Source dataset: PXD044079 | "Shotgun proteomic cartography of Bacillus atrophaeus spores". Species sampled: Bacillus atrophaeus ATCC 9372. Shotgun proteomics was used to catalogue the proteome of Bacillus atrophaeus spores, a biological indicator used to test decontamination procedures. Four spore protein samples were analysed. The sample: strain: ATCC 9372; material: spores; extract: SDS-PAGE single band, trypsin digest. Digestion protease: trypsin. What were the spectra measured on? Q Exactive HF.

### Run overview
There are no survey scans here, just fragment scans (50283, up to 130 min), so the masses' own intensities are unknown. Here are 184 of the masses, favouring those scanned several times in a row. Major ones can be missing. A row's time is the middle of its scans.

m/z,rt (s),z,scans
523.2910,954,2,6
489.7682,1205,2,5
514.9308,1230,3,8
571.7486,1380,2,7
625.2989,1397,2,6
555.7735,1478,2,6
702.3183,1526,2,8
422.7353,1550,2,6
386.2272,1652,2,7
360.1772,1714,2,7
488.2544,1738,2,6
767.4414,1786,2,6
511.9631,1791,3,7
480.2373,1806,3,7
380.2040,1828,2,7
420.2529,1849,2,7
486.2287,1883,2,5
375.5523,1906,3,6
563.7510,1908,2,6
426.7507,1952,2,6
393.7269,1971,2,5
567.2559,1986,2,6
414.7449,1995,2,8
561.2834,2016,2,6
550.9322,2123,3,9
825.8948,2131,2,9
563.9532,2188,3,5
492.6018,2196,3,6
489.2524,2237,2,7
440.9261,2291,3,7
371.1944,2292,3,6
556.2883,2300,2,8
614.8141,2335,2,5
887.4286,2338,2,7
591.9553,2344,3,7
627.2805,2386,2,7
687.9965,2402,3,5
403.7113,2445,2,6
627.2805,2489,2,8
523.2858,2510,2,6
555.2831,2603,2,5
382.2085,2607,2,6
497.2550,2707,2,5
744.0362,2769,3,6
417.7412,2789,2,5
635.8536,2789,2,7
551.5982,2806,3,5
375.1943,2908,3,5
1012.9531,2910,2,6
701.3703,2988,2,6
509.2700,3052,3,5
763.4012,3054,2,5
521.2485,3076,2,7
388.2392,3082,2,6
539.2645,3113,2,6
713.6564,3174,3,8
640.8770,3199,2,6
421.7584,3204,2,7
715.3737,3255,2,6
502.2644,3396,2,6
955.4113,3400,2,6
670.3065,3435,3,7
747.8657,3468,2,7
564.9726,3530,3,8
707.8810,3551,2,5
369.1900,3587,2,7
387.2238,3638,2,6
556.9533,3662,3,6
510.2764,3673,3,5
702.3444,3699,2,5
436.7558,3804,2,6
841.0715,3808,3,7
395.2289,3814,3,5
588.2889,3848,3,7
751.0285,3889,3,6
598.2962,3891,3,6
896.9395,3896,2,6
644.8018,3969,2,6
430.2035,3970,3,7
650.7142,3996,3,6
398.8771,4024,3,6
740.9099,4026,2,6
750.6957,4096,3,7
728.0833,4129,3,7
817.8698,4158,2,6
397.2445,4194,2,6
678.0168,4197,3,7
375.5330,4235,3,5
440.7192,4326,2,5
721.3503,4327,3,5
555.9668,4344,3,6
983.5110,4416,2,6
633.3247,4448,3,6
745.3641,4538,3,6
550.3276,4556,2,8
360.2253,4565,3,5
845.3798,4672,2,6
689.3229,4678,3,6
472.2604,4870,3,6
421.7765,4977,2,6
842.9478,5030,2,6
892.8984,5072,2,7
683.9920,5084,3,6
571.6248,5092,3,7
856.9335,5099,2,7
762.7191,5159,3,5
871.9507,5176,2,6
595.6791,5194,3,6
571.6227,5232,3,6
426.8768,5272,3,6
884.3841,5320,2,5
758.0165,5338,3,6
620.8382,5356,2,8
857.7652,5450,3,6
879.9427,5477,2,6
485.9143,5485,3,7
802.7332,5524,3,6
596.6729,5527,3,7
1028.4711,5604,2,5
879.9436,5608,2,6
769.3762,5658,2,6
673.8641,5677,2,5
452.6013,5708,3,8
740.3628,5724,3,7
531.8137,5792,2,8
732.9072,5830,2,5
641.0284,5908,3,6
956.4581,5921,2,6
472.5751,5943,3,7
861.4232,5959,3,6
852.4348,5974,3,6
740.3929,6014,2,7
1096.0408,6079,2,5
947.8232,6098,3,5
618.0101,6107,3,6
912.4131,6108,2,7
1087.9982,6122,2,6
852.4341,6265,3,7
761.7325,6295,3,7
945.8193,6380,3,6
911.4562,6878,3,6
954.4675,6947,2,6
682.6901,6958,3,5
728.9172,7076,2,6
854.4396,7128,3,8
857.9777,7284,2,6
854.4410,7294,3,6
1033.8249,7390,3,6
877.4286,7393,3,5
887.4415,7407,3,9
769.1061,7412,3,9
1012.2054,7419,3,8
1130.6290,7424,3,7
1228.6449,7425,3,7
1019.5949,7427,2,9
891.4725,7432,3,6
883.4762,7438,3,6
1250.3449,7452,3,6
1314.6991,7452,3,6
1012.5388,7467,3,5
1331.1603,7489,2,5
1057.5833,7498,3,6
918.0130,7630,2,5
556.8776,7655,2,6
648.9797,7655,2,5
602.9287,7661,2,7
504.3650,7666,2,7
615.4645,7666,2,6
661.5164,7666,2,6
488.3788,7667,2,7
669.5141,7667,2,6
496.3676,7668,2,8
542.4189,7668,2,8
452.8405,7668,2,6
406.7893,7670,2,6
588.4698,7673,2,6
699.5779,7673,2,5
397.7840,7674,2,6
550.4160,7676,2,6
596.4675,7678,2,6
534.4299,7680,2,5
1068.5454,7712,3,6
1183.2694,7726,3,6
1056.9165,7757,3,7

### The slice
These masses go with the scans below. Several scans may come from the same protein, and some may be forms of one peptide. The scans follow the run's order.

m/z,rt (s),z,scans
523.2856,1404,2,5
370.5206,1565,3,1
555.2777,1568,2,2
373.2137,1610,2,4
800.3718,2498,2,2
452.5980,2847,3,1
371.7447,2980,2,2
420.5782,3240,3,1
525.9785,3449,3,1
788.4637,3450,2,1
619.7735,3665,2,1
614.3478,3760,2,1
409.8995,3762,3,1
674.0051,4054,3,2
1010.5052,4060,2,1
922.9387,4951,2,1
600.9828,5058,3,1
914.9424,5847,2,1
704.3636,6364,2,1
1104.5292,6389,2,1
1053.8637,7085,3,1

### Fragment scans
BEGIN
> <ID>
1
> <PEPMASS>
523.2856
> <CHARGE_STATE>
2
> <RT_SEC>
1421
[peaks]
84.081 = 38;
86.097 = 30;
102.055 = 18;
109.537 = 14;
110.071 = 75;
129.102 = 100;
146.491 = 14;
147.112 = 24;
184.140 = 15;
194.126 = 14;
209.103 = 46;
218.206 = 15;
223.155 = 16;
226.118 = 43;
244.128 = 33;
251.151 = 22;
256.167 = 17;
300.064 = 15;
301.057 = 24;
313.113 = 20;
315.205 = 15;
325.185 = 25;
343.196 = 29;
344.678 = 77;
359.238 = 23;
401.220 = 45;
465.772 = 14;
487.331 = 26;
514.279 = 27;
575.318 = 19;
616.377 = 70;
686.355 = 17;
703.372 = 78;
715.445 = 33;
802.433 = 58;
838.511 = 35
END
Candidates, best first:
1. DKVQTDIAR	99%
Fragment ions:
- y3, 359.238
- y5, 575.318
- y6, 703.372
- y7, 802.433
- y8++, 465.772
- b2, 244.128
- b3, 343.196
- b2-H2O, 226.118
- b3-H2O, 325.185
- a3, 315.205
- precursor-H2O++, 514.279
- imm(K-NH3), 84.081
- imm(L/I), 86.097

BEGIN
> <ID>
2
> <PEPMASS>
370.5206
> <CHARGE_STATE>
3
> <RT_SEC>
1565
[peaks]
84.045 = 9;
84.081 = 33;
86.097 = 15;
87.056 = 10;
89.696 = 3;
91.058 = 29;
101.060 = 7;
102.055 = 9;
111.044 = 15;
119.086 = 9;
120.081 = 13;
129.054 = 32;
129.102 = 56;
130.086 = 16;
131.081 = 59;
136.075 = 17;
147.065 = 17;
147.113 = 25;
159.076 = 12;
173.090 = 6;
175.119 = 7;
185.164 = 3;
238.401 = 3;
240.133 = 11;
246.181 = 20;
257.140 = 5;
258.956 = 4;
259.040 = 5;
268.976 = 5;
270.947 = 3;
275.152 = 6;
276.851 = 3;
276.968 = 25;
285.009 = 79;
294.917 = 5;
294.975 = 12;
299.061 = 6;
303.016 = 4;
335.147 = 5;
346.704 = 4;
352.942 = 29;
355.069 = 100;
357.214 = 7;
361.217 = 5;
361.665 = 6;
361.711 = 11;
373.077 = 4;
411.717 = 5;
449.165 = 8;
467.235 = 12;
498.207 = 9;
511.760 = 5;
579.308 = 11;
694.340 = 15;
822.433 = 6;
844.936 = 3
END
Candidates, best first:
1. SAEKDGFEVK	99%
Fragment ions:
- y1, 147.113
- y2, 246.181
- y5, 579.308
- y6, 694.340
- y7, 822.433
- y7++, 411.717
- y9++, 511.760
- b2, 159.076
- y1-H2O, 129.102
- y1-NH3, 130.086
- y3-H2O, 357.214
- y8-H2O++, 467.235
- a2, 131.081
- int DGFE, 449.165
- imm(E-H2O), 84.045
- imm(K-NH3), 84.081
- imm(E), 102.055
- imm(F), 120.081

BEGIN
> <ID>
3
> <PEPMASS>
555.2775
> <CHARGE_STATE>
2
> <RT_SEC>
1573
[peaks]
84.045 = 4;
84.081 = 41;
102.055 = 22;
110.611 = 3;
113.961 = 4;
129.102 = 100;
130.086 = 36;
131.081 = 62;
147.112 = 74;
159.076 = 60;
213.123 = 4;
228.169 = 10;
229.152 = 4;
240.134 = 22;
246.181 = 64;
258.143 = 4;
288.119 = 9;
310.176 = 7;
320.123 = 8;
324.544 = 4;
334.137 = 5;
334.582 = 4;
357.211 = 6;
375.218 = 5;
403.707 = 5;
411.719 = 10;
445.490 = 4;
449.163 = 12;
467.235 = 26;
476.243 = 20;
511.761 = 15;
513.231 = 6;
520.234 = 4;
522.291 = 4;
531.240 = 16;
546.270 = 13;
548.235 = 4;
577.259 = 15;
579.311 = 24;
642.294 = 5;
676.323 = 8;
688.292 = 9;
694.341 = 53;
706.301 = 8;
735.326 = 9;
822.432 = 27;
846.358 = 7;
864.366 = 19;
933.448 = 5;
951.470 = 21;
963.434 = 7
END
The same neutral mass as scan 2, in a different charge state and at about the same time. The peaks in common include scan 2's b2, y1, y2, y5, y6, y7, y7++ and y9++.
Candidates, best first:
1. SAEKDGFEVK	99%
Fragment ions:
- y1, 147.112
- y2, 246.181
- y3, 375.218
- y4, 522.291
- y5, 579.311
- y6, 694.341
- y7, 822.432
- y7++, 411.719
- y8, 951.470
- y8++, 476.243
- y9++, 511.761
- b2, 159.076
- b3, 288.119
- b5, 531.240
- b7, 735.326
- b8, 864.366
- b9, 963.434
- y1-H2O, 129.102
- y1-NH3, 130.086
- y2-H2O, 228.169
- y2-NH3, 229.152
- y3-H2O, 357.211
- y6-H2O, 676.323
- y8-H2O++, 467.235
- b5-H2O, 513.231
- b8-H2O, 846.358
- a2, 131.081
- precursor-H2O++, 546.270
- int EK-H2O, 240.134
- int EK, 258.143
- int DGF, 320.123
- int GFE, 334.137
- int DGFE, 449.163
- imm(E-H2O), 84.045
- imm(K-NH3), 84.081
- imm(E), 102.055

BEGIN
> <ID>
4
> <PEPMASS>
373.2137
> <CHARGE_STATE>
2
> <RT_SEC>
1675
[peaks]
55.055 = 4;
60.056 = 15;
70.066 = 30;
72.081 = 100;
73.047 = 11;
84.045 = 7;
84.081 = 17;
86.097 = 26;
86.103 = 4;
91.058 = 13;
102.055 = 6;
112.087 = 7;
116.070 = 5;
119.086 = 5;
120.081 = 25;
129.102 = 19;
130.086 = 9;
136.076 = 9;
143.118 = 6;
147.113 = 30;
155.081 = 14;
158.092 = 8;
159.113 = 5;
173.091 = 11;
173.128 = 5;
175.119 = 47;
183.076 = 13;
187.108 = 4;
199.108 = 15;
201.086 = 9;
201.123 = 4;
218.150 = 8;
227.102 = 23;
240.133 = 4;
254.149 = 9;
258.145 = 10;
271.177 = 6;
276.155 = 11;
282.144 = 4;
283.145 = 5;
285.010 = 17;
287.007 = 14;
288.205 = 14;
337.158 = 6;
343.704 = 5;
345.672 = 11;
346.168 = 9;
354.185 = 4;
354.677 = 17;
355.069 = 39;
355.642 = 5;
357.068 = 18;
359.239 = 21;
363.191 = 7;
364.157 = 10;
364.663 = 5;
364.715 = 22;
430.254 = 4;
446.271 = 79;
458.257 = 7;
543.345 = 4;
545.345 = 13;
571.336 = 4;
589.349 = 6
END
Candidates, best first:
1. EAVSAIR	99%
Fragment ions:
- y1, 175.119
- y2, 288.205
- y3, 359.239
- y4, 446.271
- y5, 545.345
- b2, 201.086
- y1-NH3, 158.092
- y2-NH3, 271.177
- b2-H2O, 183.076
- b3-H2O, 282.144
- a1, 102.055
- a2, 173.091
- int AVS-H2O, 240.133
- int AVS, 258.145
- imm(V), 72.081
- imm(E-H2O), 84.045
- imm(L/I), 86.097
- imm(R-NH3), 112.087

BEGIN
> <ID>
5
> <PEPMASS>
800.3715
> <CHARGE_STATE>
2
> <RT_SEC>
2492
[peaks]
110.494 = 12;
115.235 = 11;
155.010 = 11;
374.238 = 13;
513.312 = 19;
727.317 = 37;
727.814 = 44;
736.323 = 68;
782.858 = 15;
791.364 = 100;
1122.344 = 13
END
Candidates, best first: no reliable match

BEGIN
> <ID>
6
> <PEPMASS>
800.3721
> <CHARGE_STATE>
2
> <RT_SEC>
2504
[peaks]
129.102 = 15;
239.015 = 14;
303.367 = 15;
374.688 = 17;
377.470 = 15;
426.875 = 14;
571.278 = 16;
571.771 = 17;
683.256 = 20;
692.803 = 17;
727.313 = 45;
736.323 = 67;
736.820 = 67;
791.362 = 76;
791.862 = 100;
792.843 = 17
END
Candidates, best first: unassigned

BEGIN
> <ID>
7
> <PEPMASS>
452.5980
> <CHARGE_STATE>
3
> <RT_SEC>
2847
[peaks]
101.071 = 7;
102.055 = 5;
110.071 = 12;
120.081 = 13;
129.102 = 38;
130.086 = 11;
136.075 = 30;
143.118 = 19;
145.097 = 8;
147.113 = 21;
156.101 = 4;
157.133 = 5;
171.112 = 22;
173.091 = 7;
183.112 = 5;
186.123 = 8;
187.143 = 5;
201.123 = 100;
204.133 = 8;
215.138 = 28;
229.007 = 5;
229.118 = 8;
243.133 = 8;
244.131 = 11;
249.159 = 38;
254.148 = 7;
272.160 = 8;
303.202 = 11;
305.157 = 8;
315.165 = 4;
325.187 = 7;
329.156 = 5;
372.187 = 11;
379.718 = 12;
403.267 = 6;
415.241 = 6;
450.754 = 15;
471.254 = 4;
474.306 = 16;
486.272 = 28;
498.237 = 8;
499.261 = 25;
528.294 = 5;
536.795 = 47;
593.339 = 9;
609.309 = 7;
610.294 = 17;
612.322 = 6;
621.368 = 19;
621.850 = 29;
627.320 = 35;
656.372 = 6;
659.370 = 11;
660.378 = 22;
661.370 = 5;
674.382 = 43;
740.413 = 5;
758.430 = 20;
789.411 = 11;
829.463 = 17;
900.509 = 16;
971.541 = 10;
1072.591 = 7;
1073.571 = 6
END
Candidates, best first:
1. LGITAAAHFAAGKK	98%
Fragment ions:
- y1, 147.113
- y4, 403.267
- y5, 474.306
- y6, 621.368
- y7, 758.430
- y7++, 379.718
- y8, 829.463
- y8++, 415.241
- y9, 900.509
- y9++, 450.754
- y10, 971.541
- y10++, 486.272
- y11, 1072.591
- y11++, 536.795
- y12++, 593.339
- y13++, 621.850
- b2, 171.112
- y1-H2O, 129.102
- y1-NH3, 130.086
- y11-NH3++, 528.294
- a2, 143.118
- int TAA, 244.131
- int GIT-H2O, 254.148
- int GIT, 272.160
- int TAAA, 315.165
- imm(H), 110.071
- imm(F), 120.081

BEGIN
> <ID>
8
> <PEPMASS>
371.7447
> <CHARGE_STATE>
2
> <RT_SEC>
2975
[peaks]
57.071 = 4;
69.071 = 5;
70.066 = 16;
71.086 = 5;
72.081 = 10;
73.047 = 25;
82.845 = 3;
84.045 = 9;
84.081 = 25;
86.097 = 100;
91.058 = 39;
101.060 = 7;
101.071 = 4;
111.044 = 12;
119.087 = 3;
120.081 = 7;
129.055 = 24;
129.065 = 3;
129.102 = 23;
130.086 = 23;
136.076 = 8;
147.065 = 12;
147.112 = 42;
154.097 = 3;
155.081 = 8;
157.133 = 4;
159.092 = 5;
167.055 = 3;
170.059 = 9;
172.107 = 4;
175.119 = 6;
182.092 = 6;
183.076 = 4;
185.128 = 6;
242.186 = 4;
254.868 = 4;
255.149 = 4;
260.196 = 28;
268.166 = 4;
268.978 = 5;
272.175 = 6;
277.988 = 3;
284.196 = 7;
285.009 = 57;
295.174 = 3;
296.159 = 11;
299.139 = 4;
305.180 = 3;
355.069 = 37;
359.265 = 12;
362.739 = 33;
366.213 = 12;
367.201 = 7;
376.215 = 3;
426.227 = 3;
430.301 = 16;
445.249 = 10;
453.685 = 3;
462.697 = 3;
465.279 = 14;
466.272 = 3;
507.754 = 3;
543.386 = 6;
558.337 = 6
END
Candidates, best first:
1. QALAVLK	99%
Fragment ions:
- y1, 147.112
- y2, 260.196
- y3, 359.265
- y4, 430.301
- y5, 543.386
- y1-H2O, 129.102
- y1-NH3, 130.086
- y2-H2O, 242.186
- b2-H2O, 182.092
- b2-NH3, 183.076
- b3-H2O, 295.174
- b3-NH3, 296.159
- b4-H2O, 366.213
- b5-H2O, 465.279
- a1, 101.071
- a2, 172.107
- precursor-H2O++, 362.739
- int AL-CO, 157.133
- int AL, 185.128
- int LAV, 284.196
- imm(V), 72.081
- imm(Q-NH3), 84.045
- imm(K-NH3), 84.081
- imm(L/I), 86.097

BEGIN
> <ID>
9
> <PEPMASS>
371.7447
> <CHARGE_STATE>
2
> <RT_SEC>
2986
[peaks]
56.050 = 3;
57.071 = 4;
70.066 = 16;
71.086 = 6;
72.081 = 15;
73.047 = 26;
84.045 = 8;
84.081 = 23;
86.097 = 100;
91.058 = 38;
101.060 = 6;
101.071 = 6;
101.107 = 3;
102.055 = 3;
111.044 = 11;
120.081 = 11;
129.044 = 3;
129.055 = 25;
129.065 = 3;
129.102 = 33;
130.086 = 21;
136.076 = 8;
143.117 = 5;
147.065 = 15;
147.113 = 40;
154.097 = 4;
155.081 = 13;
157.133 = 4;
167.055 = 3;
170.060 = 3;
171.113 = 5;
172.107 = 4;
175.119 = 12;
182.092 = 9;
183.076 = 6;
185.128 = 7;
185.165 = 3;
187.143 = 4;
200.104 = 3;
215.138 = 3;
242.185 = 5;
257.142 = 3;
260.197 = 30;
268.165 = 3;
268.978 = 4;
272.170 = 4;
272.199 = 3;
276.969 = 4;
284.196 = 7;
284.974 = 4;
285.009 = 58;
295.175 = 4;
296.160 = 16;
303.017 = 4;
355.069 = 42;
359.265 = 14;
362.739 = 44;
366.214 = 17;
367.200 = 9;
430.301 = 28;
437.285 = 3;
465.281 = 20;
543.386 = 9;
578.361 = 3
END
The same precursor as scan 8 and at about the same time. The peaks in common include scan 8's y1, y2, y3, y4 and y5.
Candidates, best first:
1. QALAVLK	99%
Fragment ions:
- y1, 147.113
- y2, 260.197
- y3, 359.265
- y4, 430.301
- y5, 543.386
- y5++, 272.199
- b2, 200.104
- y1-H2O, 129.102
- y1-NH3, 130.086
- y2-H2O, 242.185
- b2-H2O, 182.092
- b2-NH3, 183.076
- b3-H2O, 295.175
- b3-NH3, 296.160
- b4-H2O, 366.214
- b4-NH3, 367.200
- b5-H2O, 465.281
- b6-H2O, 578.361
- a1, 101.071
- a2, 172.107
- precursor-H2O++, 362.739
- int AV-CO, 143.117
- int AL-CO, 157.133
- int AV, 171.113
- int AL, 185.128
- int LAV, 284.196
- imm(V), 72.081
- imm(Q-NH3), 84.045
- imm(K-NH3), 84.081
- imm(L/I), 86.097
- imm(K), 101.107

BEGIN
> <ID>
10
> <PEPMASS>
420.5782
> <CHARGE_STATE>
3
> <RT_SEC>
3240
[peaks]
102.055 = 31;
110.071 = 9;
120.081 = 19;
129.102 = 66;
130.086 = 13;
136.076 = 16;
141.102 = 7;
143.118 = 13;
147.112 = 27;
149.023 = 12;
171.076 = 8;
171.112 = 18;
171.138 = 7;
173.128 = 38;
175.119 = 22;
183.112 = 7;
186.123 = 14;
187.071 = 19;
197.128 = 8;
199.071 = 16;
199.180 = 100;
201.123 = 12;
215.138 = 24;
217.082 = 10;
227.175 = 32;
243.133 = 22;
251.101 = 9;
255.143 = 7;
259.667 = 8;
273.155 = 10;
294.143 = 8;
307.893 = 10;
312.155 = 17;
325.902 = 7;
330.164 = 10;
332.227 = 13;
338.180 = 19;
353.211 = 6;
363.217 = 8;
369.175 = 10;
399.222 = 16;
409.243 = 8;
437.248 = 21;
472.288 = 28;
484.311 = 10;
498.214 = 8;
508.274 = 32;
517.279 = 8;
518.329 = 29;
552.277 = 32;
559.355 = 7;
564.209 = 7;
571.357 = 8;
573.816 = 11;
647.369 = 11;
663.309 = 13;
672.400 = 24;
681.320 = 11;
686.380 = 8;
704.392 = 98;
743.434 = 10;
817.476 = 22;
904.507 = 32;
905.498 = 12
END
Candidates, best first:
1. LLESIGEVSGKK	99%
Fragment ions:
- y1, 147.112
- y3, 332.227
- y5, 518.329
- y5++, 259.667
- y6, 647.369
- y7, 704.392
- y8, 817.476
- y8++, 409.243
- y9, 904.507
- y10++, 517.279
- y11++, 573.816
- b2, 227.175
- y1-H2O, 129.102
- y1-NH3, 130.086
- y7-H2O, 686.380
- y10-H2O++, 508.274
- a2, 199.180
- int SGK-H2O, 255.143
- int SGK, 273.155
- int LES-H2O, 312.155
- int LES, 330.164
- int IGEV, 399.222
- imm(E), 102.055

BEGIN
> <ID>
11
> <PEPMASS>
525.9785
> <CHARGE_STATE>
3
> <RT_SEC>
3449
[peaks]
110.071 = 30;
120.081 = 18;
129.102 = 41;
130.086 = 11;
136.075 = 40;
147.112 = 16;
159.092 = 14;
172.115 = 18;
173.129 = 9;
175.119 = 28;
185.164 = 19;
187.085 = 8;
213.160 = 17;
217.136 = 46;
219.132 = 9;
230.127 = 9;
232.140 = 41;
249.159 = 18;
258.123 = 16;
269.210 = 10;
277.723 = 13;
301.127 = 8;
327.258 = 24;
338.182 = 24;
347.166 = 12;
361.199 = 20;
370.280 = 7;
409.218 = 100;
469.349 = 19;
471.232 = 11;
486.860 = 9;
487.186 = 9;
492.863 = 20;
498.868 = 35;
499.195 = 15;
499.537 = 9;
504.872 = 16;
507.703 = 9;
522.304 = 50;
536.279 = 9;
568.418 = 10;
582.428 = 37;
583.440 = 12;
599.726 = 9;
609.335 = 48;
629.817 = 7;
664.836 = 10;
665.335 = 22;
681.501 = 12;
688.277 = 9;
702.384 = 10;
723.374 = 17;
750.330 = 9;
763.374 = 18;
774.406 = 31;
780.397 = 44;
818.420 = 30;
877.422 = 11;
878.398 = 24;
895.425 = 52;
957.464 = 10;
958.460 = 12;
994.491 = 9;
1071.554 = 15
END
Candidates, best first:
1. KKLVLVDGNSLAYR	99%
Fragment ions:
- y1, 175.119
- y2, 338.182
- y3, 409.218
- y4, 522.304
- y5, 609.335
- y6, 723.374
- y7, 780.397
- y8, 895.425
- y9, 994.491
- b2++, 129.102
- b3, 370.280
- b4, 469.349
- b5, 582.428
- b6, 681.501
- y7-NH3, 763.374
- y8-H2O, 877.422
- y8-NH3, 878.398
- int LV-CO, 185.164
- int LV, 213.160
- imm(Y), 136.075

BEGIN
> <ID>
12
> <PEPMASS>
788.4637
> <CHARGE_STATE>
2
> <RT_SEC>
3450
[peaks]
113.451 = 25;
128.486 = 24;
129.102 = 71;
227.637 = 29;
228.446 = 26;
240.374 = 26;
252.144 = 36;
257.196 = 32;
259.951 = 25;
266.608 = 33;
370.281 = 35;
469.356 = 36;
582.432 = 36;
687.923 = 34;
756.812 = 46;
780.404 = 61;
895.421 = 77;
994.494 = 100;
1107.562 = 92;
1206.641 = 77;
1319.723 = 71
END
The same neutral mass as scan 11, in a different charge state and at about the same time. Recurring here: that scan's b3, b4, b5, y7, y8 and y9.
Candidates, best first:
1. KKLVLVDGNSLAYR	90%
Fragment ions:
- y7, 780.404
- y8, 895.421
- y9, 994.494
- y10, 1107.562
- y11, 1206.641
- y12, 1319.723
- b2, 257.196
- b3, 370.281
- b4, 469.356
- b5, 582.432

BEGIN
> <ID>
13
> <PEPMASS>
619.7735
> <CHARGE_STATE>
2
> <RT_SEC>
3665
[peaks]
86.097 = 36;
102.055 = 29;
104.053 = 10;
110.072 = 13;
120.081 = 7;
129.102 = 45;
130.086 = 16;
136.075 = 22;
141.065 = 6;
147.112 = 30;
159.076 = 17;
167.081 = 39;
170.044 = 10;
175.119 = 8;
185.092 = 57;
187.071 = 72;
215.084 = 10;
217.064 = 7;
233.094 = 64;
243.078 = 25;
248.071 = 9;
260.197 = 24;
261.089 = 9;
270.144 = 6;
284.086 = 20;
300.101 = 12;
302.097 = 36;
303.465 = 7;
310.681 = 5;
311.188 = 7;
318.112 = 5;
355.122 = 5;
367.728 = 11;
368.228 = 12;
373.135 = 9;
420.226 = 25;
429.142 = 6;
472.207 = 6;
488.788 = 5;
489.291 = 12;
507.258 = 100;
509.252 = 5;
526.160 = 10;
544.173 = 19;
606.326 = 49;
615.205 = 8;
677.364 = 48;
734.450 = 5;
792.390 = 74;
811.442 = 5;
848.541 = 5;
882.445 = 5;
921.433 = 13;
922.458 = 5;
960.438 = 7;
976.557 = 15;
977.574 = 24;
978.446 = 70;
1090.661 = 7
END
Candidates, best first:
1. EMGEDAVSC(+57.02)LK	99%
Fragment ions:
- y1, 147.112
- y2, 260.197
- y3, 420.226
- y4, 507.258
- y5, 606.326
- y6, 677.364
- y7, 792.390
- y8, 921.433
- y9, 978.446
- b2, 261.089
- b3, 318.112
- y1-H2O, 129.102
- y1-NH3, 130.086
- y9-H2O, 960.438
- b2-H2O, 243.078
- b3-H2O, 300.101
- b4-H2O, 429.142
- b5-H2O, 544.173
- b6-H2O, 615.205
- a1, 102.055
- a2, 233.094
- int GE-CO, 159.076
- int GE, 187.071
- int SC(+57.02), 248.071
- int GED-H2O, 284.086
- int GED, 302.097
- int GEDA, 373.135
- imm(L/I), 86.097
- imm(M), 104.053

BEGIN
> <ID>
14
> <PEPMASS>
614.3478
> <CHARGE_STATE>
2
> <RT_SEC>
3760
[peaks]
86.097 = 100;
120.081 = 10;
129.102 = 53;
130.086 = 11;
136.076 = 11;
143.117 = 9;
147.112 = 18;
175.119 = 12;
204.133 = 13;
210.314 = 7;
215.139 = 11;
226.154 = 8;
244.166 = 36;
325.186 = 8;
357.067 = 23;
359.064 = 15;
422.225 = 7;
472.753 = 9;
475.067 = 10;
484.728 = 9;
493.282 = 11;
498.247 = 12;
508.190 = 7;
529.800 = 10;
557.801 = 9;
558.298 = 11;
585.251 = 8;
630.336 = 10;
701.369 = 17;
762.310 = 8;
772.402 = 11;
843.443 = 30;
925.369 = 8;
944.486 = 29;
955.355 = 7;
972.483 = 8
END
Relative to scan 7, the neutral mass is about 128.09 Da lighter. Shared peaks include scan 7's y1. Moved by the same mass: that scan's y6 to 493.282 (y5 here), y7 to 630.336 (y6 here), y8 to 701.369 (y7 here), y9 to 772.402 (y8 here), y10 to 843.443 (y9 here).
Candidates, best first:
1. LGITAAAHFAAGK	99%
Fragment ions:
- y1, 147.112
- y2, 204.133
- y5, 493.282
- y6, 630.336
- y7, 701.369
- y8, 772.402
- y9, 843.443
- y9++, 422.225
- y10, 944.486
- y10++, 472.753
- y12++, 557.801
- y1-H2O, 129.102
- y1-NH3, 130.086
- a2, 143.117
- int IT, 215.139
- imm(L/I), 86.097
- imm(F), 120.081
- y12++ iso1, 558.298

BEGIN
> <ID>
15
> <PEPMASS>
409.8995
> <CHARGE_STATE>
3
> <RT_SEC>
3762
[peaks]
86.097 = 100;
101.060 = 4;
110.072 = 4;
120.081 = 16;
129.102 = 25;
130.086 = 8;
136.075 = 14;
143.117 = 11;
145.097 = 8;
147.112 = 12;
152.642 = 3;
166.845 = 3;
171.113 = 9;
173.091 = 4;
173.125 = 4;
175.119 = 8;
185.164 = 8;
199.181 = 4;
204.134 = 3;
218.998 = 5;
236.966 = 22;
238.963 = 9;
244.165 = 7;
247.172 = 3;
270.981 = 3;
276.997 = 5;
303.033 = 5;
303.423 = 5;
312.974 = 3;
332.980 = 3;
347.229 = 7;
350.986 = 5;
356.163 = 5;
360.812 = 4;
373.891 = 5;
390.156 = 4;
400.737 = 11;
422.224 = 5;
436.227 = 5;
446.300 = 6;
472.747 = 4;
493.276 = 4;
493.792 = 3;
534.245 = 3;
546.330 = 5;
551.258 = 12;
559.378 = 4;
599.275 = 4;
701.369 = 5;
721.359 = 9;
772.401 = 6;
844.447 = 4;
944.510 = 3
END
The same neutral mass as scan 14, in a different charge state and at about the same time. Shared peaks include scan 14's y1, y2, y5, y7, y8, y9++ and y10++.
Candidates, best first:
1. LGITAAAHFAAGK	99%
Fragment ions:
- y1, 147.112
- y2, 204.134
- y5, 493.276
- y7, 701.369
- y8, 772.401
- y9++, 422.224
- y10, 944.510
- y10++, 472.747
- b2, 171.113
- y1-H2O, 129.102
- y1-NH3, 130.086
- a2, 143.117
- int TA-CO, 145.097
- int TA, 173.091
- imm(L/I), 86.097
- imm(H), 110.072
- imm(F), 120.081

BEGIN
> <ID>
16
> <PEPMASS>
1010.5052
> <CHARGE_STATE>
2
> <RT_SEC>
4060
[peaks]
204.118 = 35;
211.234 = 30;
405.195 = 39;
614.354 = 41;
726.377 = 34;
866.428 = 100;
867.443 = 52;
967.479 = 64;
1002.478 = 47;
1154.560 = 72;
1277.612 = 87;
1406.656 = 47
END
Candidates, best first:
1. KGITDVEFYTPQHVEEK	90%
Fragment ions:
- y3, 405.195
- y7, 866.428
- y8, 967.479
- y10, 1277.612
- y11, 1406.656
- b6, 614.354
- b10, 1154.560
- b7-NH3, 726.377

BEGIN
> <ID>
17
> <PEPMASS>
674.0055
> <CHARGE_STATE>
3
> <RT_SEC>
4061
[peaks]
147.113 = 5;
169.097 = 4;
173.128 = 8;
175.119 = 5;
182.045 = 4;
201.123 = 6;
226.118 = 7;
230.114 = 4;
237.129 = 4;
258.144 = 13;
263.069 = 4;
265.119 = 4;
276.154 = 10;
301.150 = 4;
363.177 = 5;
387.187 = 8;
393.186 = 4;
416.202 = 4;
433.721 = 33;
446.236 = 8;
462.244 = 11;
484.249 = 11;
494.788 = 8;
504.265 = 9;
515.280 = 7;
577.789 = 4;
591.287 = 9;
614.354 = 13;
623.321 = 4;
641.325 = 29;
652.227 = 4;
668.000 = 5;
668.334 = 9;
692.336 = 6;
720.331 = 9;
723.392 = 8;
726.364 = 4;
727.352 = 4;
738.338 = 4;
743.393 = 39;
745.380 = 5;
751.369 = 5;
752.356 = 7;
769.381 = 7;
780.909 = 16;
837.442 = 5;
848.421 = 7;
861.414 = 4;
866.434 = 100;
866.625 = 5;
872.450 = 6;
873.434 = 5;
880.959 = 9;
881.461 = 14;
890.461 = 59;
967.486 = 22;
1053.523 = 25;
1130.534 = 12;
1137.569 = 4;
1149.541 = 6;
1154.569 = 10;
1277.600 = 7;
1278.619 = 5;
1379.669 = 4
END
The same neutral mass as scan 16, at another charge and at about the same time. Recurring here: that scan's b6, b10, y7, y8 and y10.
Candidates, best first:
1. KGITDVEFYTPQHVEEK	99%
Fragment ions:
- y1, 147.113
- y2, 276.154
- y4, 504.265
- y5, 641.325
- y6, 769.381
- y7, 866.434
- y7++, 433.721
- y8, 967.486
- y8++, 484.249
- y9, 1130.534
- y10, 1277.600
- b5, 515.280
- b5++, 258.144
- b6, 614.354
- b7, 743.393
- b8, 890.461
- b9, 1053.523
- b10, 1154.569
- b10++, 577.789
- b12, 1379.669
- y3-H2O, 387.187
- y5-H2O, 623.321
- y6-H2O, 751.369
- y6-NH3, 752.356
- y7-H2O, 848.421
- b2-NH3, 169.097
- b7-NH3, 726.364
- b8-H2O, 872.450
- b8-NH3, 873.434
- precursor-H2O+++, 668.000
- precursor-NH3+++, 668.334
- int PQ, 226.118
- int YT, 265.119
- int PQH, 363.177
- int PQHV, 462.244
- int PQHVE, 591.287
- int PQHVEE, 720.331

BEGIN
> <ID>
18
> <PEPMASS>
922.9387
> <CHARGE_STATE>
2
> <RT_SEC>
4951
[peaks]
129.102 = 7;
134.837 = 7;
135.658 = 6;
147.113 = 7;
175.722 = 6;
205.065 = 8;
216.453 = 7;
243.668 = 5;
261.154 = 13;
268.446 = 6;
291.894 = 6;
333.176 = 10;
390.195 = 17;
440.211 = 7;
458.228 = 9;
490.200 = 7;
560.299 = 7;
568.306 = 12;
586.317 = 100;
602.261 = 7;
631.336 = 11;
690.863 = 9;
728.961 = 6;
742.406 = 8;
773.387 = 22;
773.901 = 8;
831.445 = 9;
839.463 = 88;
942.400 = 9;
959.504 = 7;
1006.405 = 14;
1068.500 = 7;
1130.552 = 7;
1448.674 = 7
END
Candidates, best first:
1. GLM(+15.99)GDSSDNIPGVPGVGEK	90%
Fragment ions:
- y1, 147.113
- y3, 333.176
- y6, 586.317
- y8, 742.406
- y9, 839.463
- b5, 490.200
- b10, 1006.405
- y1-H2O, 129.102
- y6-H2O, 568.306
- int M(+15.99)G, 205.065
- int DNIP, 440.211

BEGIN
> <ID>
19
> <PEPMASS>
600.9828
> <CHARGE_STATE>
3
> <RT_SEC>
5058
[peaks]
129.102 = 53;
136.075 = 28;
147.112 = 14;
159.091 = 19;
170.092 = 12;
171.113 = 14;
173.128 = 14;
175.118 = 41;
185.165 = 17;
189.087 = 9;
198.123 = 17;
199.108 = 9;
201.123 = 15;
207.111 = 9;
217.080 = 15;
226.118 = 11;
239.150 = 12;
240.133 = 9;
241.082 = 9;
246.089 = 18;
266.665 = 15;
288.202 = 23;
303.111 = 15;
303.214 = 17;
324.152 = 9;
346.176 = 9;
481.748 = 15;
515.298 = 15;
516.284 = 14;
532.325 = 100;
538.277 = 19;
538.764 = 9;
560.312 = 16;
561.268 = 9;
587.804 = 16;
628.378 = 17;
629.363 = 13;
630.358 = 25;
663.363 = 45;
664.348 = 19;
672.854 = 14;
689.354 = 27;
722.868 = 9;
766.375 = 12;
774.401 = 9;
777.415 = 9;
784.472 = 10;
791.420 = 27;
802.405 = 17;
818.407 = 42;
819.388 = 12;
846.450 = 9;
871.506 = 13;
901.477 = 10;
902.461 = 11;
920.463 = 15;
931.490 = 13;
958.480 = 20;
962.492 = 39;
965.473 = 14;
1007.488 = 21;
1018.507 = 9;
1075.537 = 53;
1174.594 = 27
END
Candidates, best first:
1. QKTPPELSEQMPFIR	99%
Fragment ions:
- y1, 175.118
- y2, 288.202
- y4, 532.325
- y4++, 266.665
- y5, 663.363
- y6, 791.420
- y7, 920.463
- y8, 1007.488
- y4-NH3, 515.298
- y6-NH3, 774.401
- y7-H2O, 902.461
- b2-H2O, 239.150
- b2-NH3, 240.133
- b7-NH3, 777.415
- int PPE, 324.152

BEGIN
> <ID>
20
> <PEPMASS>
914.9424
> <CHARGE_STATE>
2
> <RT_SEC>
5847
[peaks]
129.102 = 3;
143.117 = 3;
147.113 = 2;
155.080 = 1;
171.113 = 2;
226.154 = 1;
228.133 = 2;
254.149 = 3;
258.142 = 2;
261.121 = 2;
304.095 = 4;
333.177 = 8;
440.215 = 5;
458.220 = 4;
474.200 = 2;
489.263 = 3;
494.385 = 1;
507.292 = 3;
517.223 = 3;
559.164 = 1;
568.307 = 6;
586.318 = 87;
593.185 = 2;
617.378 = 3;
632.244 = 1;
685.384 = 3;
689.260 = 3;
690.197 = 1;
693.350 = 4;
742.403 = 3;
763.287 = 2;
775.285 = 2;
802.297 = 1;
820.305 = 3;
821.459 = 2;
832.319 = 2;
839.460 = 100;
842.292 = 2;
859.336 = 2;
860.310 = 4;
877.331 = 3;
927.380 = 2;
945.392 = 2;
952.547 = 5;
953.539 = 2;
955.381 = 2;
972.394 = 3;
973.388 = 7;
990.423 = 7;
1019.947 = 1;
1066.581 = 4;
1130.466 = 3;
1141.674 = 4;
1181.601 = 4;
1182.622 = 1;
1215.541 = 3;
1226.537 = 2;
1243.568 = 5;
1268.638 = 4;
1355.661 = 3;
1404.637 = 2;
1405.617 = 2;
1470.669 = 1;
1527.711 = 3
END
Compared with scan 18, the neutral mass is about 15.99 Da lighter. Shared peaks include scan 18's y1, y3, y6, y8 and y9. Moved by the same mass: that scan's b5 to 474.200, b10 to 990.423.
Candidates, best first:
1. GLMGDSSDNIPGVPGVGEK	99%
Fragment ions:
- y1, 147.113
- y3, 333.177
- y5, 489.263
- y6, 586.318
- y7, 685.384
- y8, 742.403
- y9, 839.460
- y10, 952.547
- y11, 1066.581
- y12, 1181.601
- y13, 1268.638
- y14, 1355.661
- y16, 1527.711
- b2, 171.113
- b5, 474.200
- b8, 763.287
- b9, 877.331
- b10, 990.423
- b13, 1243.568
- y1-H2O, 129.102
- y2-H2O, 258.142
- y6-H2O, 568.307
- y9-H2O, 821.459
- b9-H2O, 859.336
- b9-NH3, 860.310
- b10-H2O, 972.394
- b10-NH3, 973.388
- b13-NH3, 1226.537
- a2, 143.117
- int PG, 155.080
- int NI, 228.133
- int PGV, 254.149
- int MGD, 304.095
- int DNIP, 440.215
- int PGVPGV, 507.292

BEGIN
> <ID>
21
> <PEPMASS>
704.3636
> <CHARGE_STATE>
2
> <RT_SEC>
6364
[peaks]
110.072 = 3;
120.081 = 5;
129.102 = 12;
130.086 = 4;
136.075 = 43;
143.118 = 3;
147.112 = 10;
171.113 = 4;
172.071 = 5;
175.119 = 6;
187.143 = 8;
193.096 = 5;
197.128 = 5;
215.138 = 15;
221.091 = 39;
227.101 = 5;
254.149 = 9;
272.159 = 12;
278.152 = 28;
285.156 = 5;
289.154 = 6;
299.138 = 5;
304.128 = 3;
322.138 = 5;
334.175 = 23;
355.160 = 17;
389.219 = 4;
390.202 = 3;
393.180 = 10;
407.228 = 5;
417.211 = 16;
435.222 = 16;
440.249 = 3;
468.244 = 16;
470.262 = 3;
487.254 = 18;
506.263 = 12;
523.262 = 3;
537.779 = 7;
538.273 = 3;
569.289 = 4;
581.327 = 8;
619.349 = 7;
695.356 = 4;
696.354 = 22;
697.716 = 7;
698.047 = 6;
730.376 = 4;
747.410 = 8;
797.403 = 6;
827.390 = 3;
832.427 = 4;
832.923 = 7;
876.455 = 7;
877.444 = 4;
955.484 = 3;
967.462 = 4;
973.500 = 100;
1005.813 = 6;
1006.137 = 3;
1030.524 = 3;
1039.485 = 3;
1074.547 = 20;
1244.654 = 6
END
Candidates, best first:
1. YGLTPEQIIDMK	99%
Fragment ions:
- y1, 147.112
- y2, 278.152
- y3, 393.180
- y4, 506.263
- y5, 619.349
- y6, 747.410
- y7, 876.455
- y8, 973.500
- y8++, 487.254
- y9, 1074.547
- y9++, 537.779
- y11, 1244.654
- b2, 221.091
- b3, 334.175
- b4, 435.222
- y1-H2O, 129.102
- y1-NH3, 130.086
- y6-NH3, 730.376
- y8-H2O, 955.484
- b4-H2O, 417.211
- a2, 193.096
- a4, 407.228
- precursor-H2O++, 695.356
- int GL-CO, 143.118
- int GL, 171.113
- int LT-CO, 187.143
- int LT-H2O, 197.128
- int LT, 215.138
- int PE, 227.101
- int GLT-H2O, 254.149
- int GLT, 272.159
- int PEQ, 355.160
- int PEQI, 468.244
- int QIID, 470.262
- int PEQII, 581.327
- int PEQIID, 696.354
- imm(Y), 136.075

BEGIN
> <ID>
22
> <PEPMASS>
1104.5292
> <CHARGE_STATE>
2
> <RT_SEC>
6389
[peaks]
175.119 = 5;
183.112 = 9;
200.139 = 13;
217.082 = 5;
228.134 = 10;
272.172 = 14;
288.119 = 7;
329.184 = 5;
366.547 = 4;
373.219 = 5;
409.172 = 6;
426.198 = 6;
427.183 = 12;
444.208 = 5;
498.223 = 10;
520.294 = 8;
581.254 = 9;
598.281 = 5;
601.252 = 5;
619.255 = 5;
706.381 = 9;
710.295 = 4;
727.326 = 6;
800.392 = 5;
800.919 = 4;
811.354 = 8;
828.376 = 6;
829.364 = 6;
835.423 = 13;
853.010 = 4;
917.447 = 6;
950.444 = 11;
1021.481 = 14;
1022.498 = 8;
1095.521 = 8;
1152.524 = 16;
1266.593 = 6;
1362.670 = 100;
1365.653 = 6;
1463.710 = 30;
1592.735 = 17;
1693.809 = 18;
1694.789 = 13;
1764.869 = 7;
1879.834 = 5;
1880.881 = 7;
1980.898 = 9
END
Candidates, best first:
1. QVTDATETPIMADESVFTPR	99%
Fragment ions:
- y1, 175.119
- y2, 272.172
- y3, 373.219
- y4, 520.294
- y6, 706.381
- y7, 835.423
- y8, 950.444
- y9, 1021.481
- y10, 1152.524
- y12, 1362.670
- y13, 1463.710
- y14, 1592.735
- y15, 1693.809
- y16, 1764.869
- y18, 1980.898
- b2, 228.134
- b3, 329.184
- b4, 444.208
- b4-H2O, 426.198
- b4-NH3, 427.183
- b5-NH3, 498.223
- b6-H2O, 598.281
- b7-H2O, 727.326
- b8-H2O, 828.376
- b8-NH3, 829.364
- a2, 200.139
- precursor-H2O++, 1095.521
- int TD, 217.082
- int TDA, 288.119

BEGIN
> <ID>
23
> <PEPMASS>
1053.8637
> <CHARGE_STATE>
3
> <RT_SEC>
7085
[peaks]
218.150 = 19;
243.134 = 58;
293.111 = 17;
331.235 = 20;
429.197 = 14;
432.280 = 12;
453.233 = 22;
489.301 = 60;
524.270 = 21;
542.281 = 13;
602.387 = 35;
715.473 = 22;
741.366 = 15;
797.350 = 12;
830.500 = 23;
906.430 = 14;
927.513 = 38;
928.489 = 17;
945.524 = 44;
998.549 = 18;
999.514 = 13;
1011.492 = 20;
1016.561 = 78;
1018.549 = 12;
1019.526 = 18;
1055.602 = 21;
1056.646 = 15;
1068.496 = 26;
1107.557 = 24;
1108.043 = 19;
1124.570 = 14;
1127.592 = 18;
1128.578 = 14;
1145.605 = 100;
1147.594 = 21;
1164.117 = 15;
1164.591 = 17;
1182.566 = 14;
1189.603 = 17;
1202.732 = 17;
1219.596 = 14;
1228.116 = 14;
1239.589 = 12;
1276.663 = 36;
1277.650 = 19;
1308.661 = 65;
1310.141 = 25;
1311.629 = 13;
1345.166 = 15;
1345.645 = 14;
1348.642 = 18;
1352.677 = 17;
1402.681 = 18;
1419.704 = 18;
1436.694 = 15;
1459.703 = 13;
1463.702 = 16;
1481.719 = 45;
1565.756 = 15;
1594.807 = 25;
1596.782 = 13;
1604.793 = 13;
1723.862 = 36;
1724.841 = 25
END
Candidates, best first:
1. ELLDAYQISRYELEQYEADDIIGTLAK	99%
Fragment ions:
- y2, 218.150
- y3, 331.235
- y4, 432.280
- y5, 489.301
- y6, 602.387
- y7, 715.473
- y8, 830.500
- y9, 945.524
- y10, 1016.561
- y11, 1145.605
- y12, 1308.661
- y14, 1565.756
- y19++, 1107.557
- y21++, 1228.116
- y23++, 1345.166
- y24++, 1402.681
- b2, 243.134
- b5, 542.281
- b10, 1189.603
- b11, 1352.677
- b12, 1481.719
- b12++, 741.366
- b13, 1594.807
- b14, 1723.862
- b18++, 1108.043
- y9-H2O, 927.513
- y10-H2O, 998.549
- y11-H2O, 1127.592
- y11-NH3, 1128.578
- y13-NH3, 1419.704
- y21-NH3++, 1219.596
- b4-H2O, 453.233
- b5-H2O, 524.270
- b8-H2O, 928.489
- b12-H2O, 1463.702
- int YE, 293.111

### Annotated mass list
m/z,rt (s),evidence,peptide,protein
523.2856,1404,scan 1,DKVQTDIAR,Dipeptide epimerase (A0ABN3Z702)
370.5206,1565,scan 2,SAEKDGFEVK,polA
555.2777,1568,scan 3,SAEKDGFEVK,polA
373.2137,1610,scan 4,EAVSAIR,Dipeptide epimerase (A0ABN3Z702)
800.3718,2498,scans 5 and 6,not assigned,-
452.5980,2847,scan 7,LGITAAAHFAAGKK,Dipeptide epimerase (A0ABN3Z702)
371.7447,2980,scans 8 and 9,QALAVLK,Dipeptide epimerase (A0ABN3Z702)
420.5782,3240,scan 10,LLESIGEVSGKK,polA
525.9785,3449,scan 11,KKLVLVDGNSLAYR,polA
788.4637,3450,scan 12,KKLVLVDGNSLAYR,polA
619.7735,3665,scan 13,EMGEDAVSC(+57.02)LK,Dipeptide epimerase (A0ABN3Z702)
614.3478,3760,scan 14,LGITAAAHFAAGK,Dipeptide epimerase (A0ABN3Z702)
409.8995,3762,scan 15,LGITAAAHFAAGK,Dipeptide epimerase (A0ABN3Z702)
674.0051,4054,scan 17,KGITDVEFYTPQHVEEK,polA
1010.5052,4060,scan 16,KGITDVEFYTPQHVEEK,polA
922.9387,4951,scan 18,GLM(+15.99)GDSSDNIPGVPGVGEK,polA
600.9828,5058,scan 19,QKTPPELSEQMPFIR,polA
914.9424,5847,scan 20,GLMGDSSDNIPGVPGVGEK,polA
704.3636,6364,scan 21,YGLTPEQIIDMK,polA
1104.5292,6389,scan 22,QVTDATETPIMADESVFTPR,Dipeptide epimerase (A0ABN3Z702)
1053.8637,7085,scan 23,ELLDAYQISRYELEQYEADDIIGTLAK,polA

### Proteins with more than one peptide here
- Scans 1, 4, 7, 8, 9, 13, 14, 15 and 22: 7 peptides of Dipeptide epimerase (BATR1942_04175, A0ABN3Z702). These scans cover residues 143-153, 166-174, 200-206, 232-258 and 302-315 of its 366 residues.
- Scans 2, 3, 10, 11, 12, 16, 17, 18, 19, 20, 21 and 23: 8 peptides of DNA polymerase I (polA, A0ABN3ZCW4). These scans cover residues 5-18, 80-131, 154-201 and 216-227 of its 880 residues.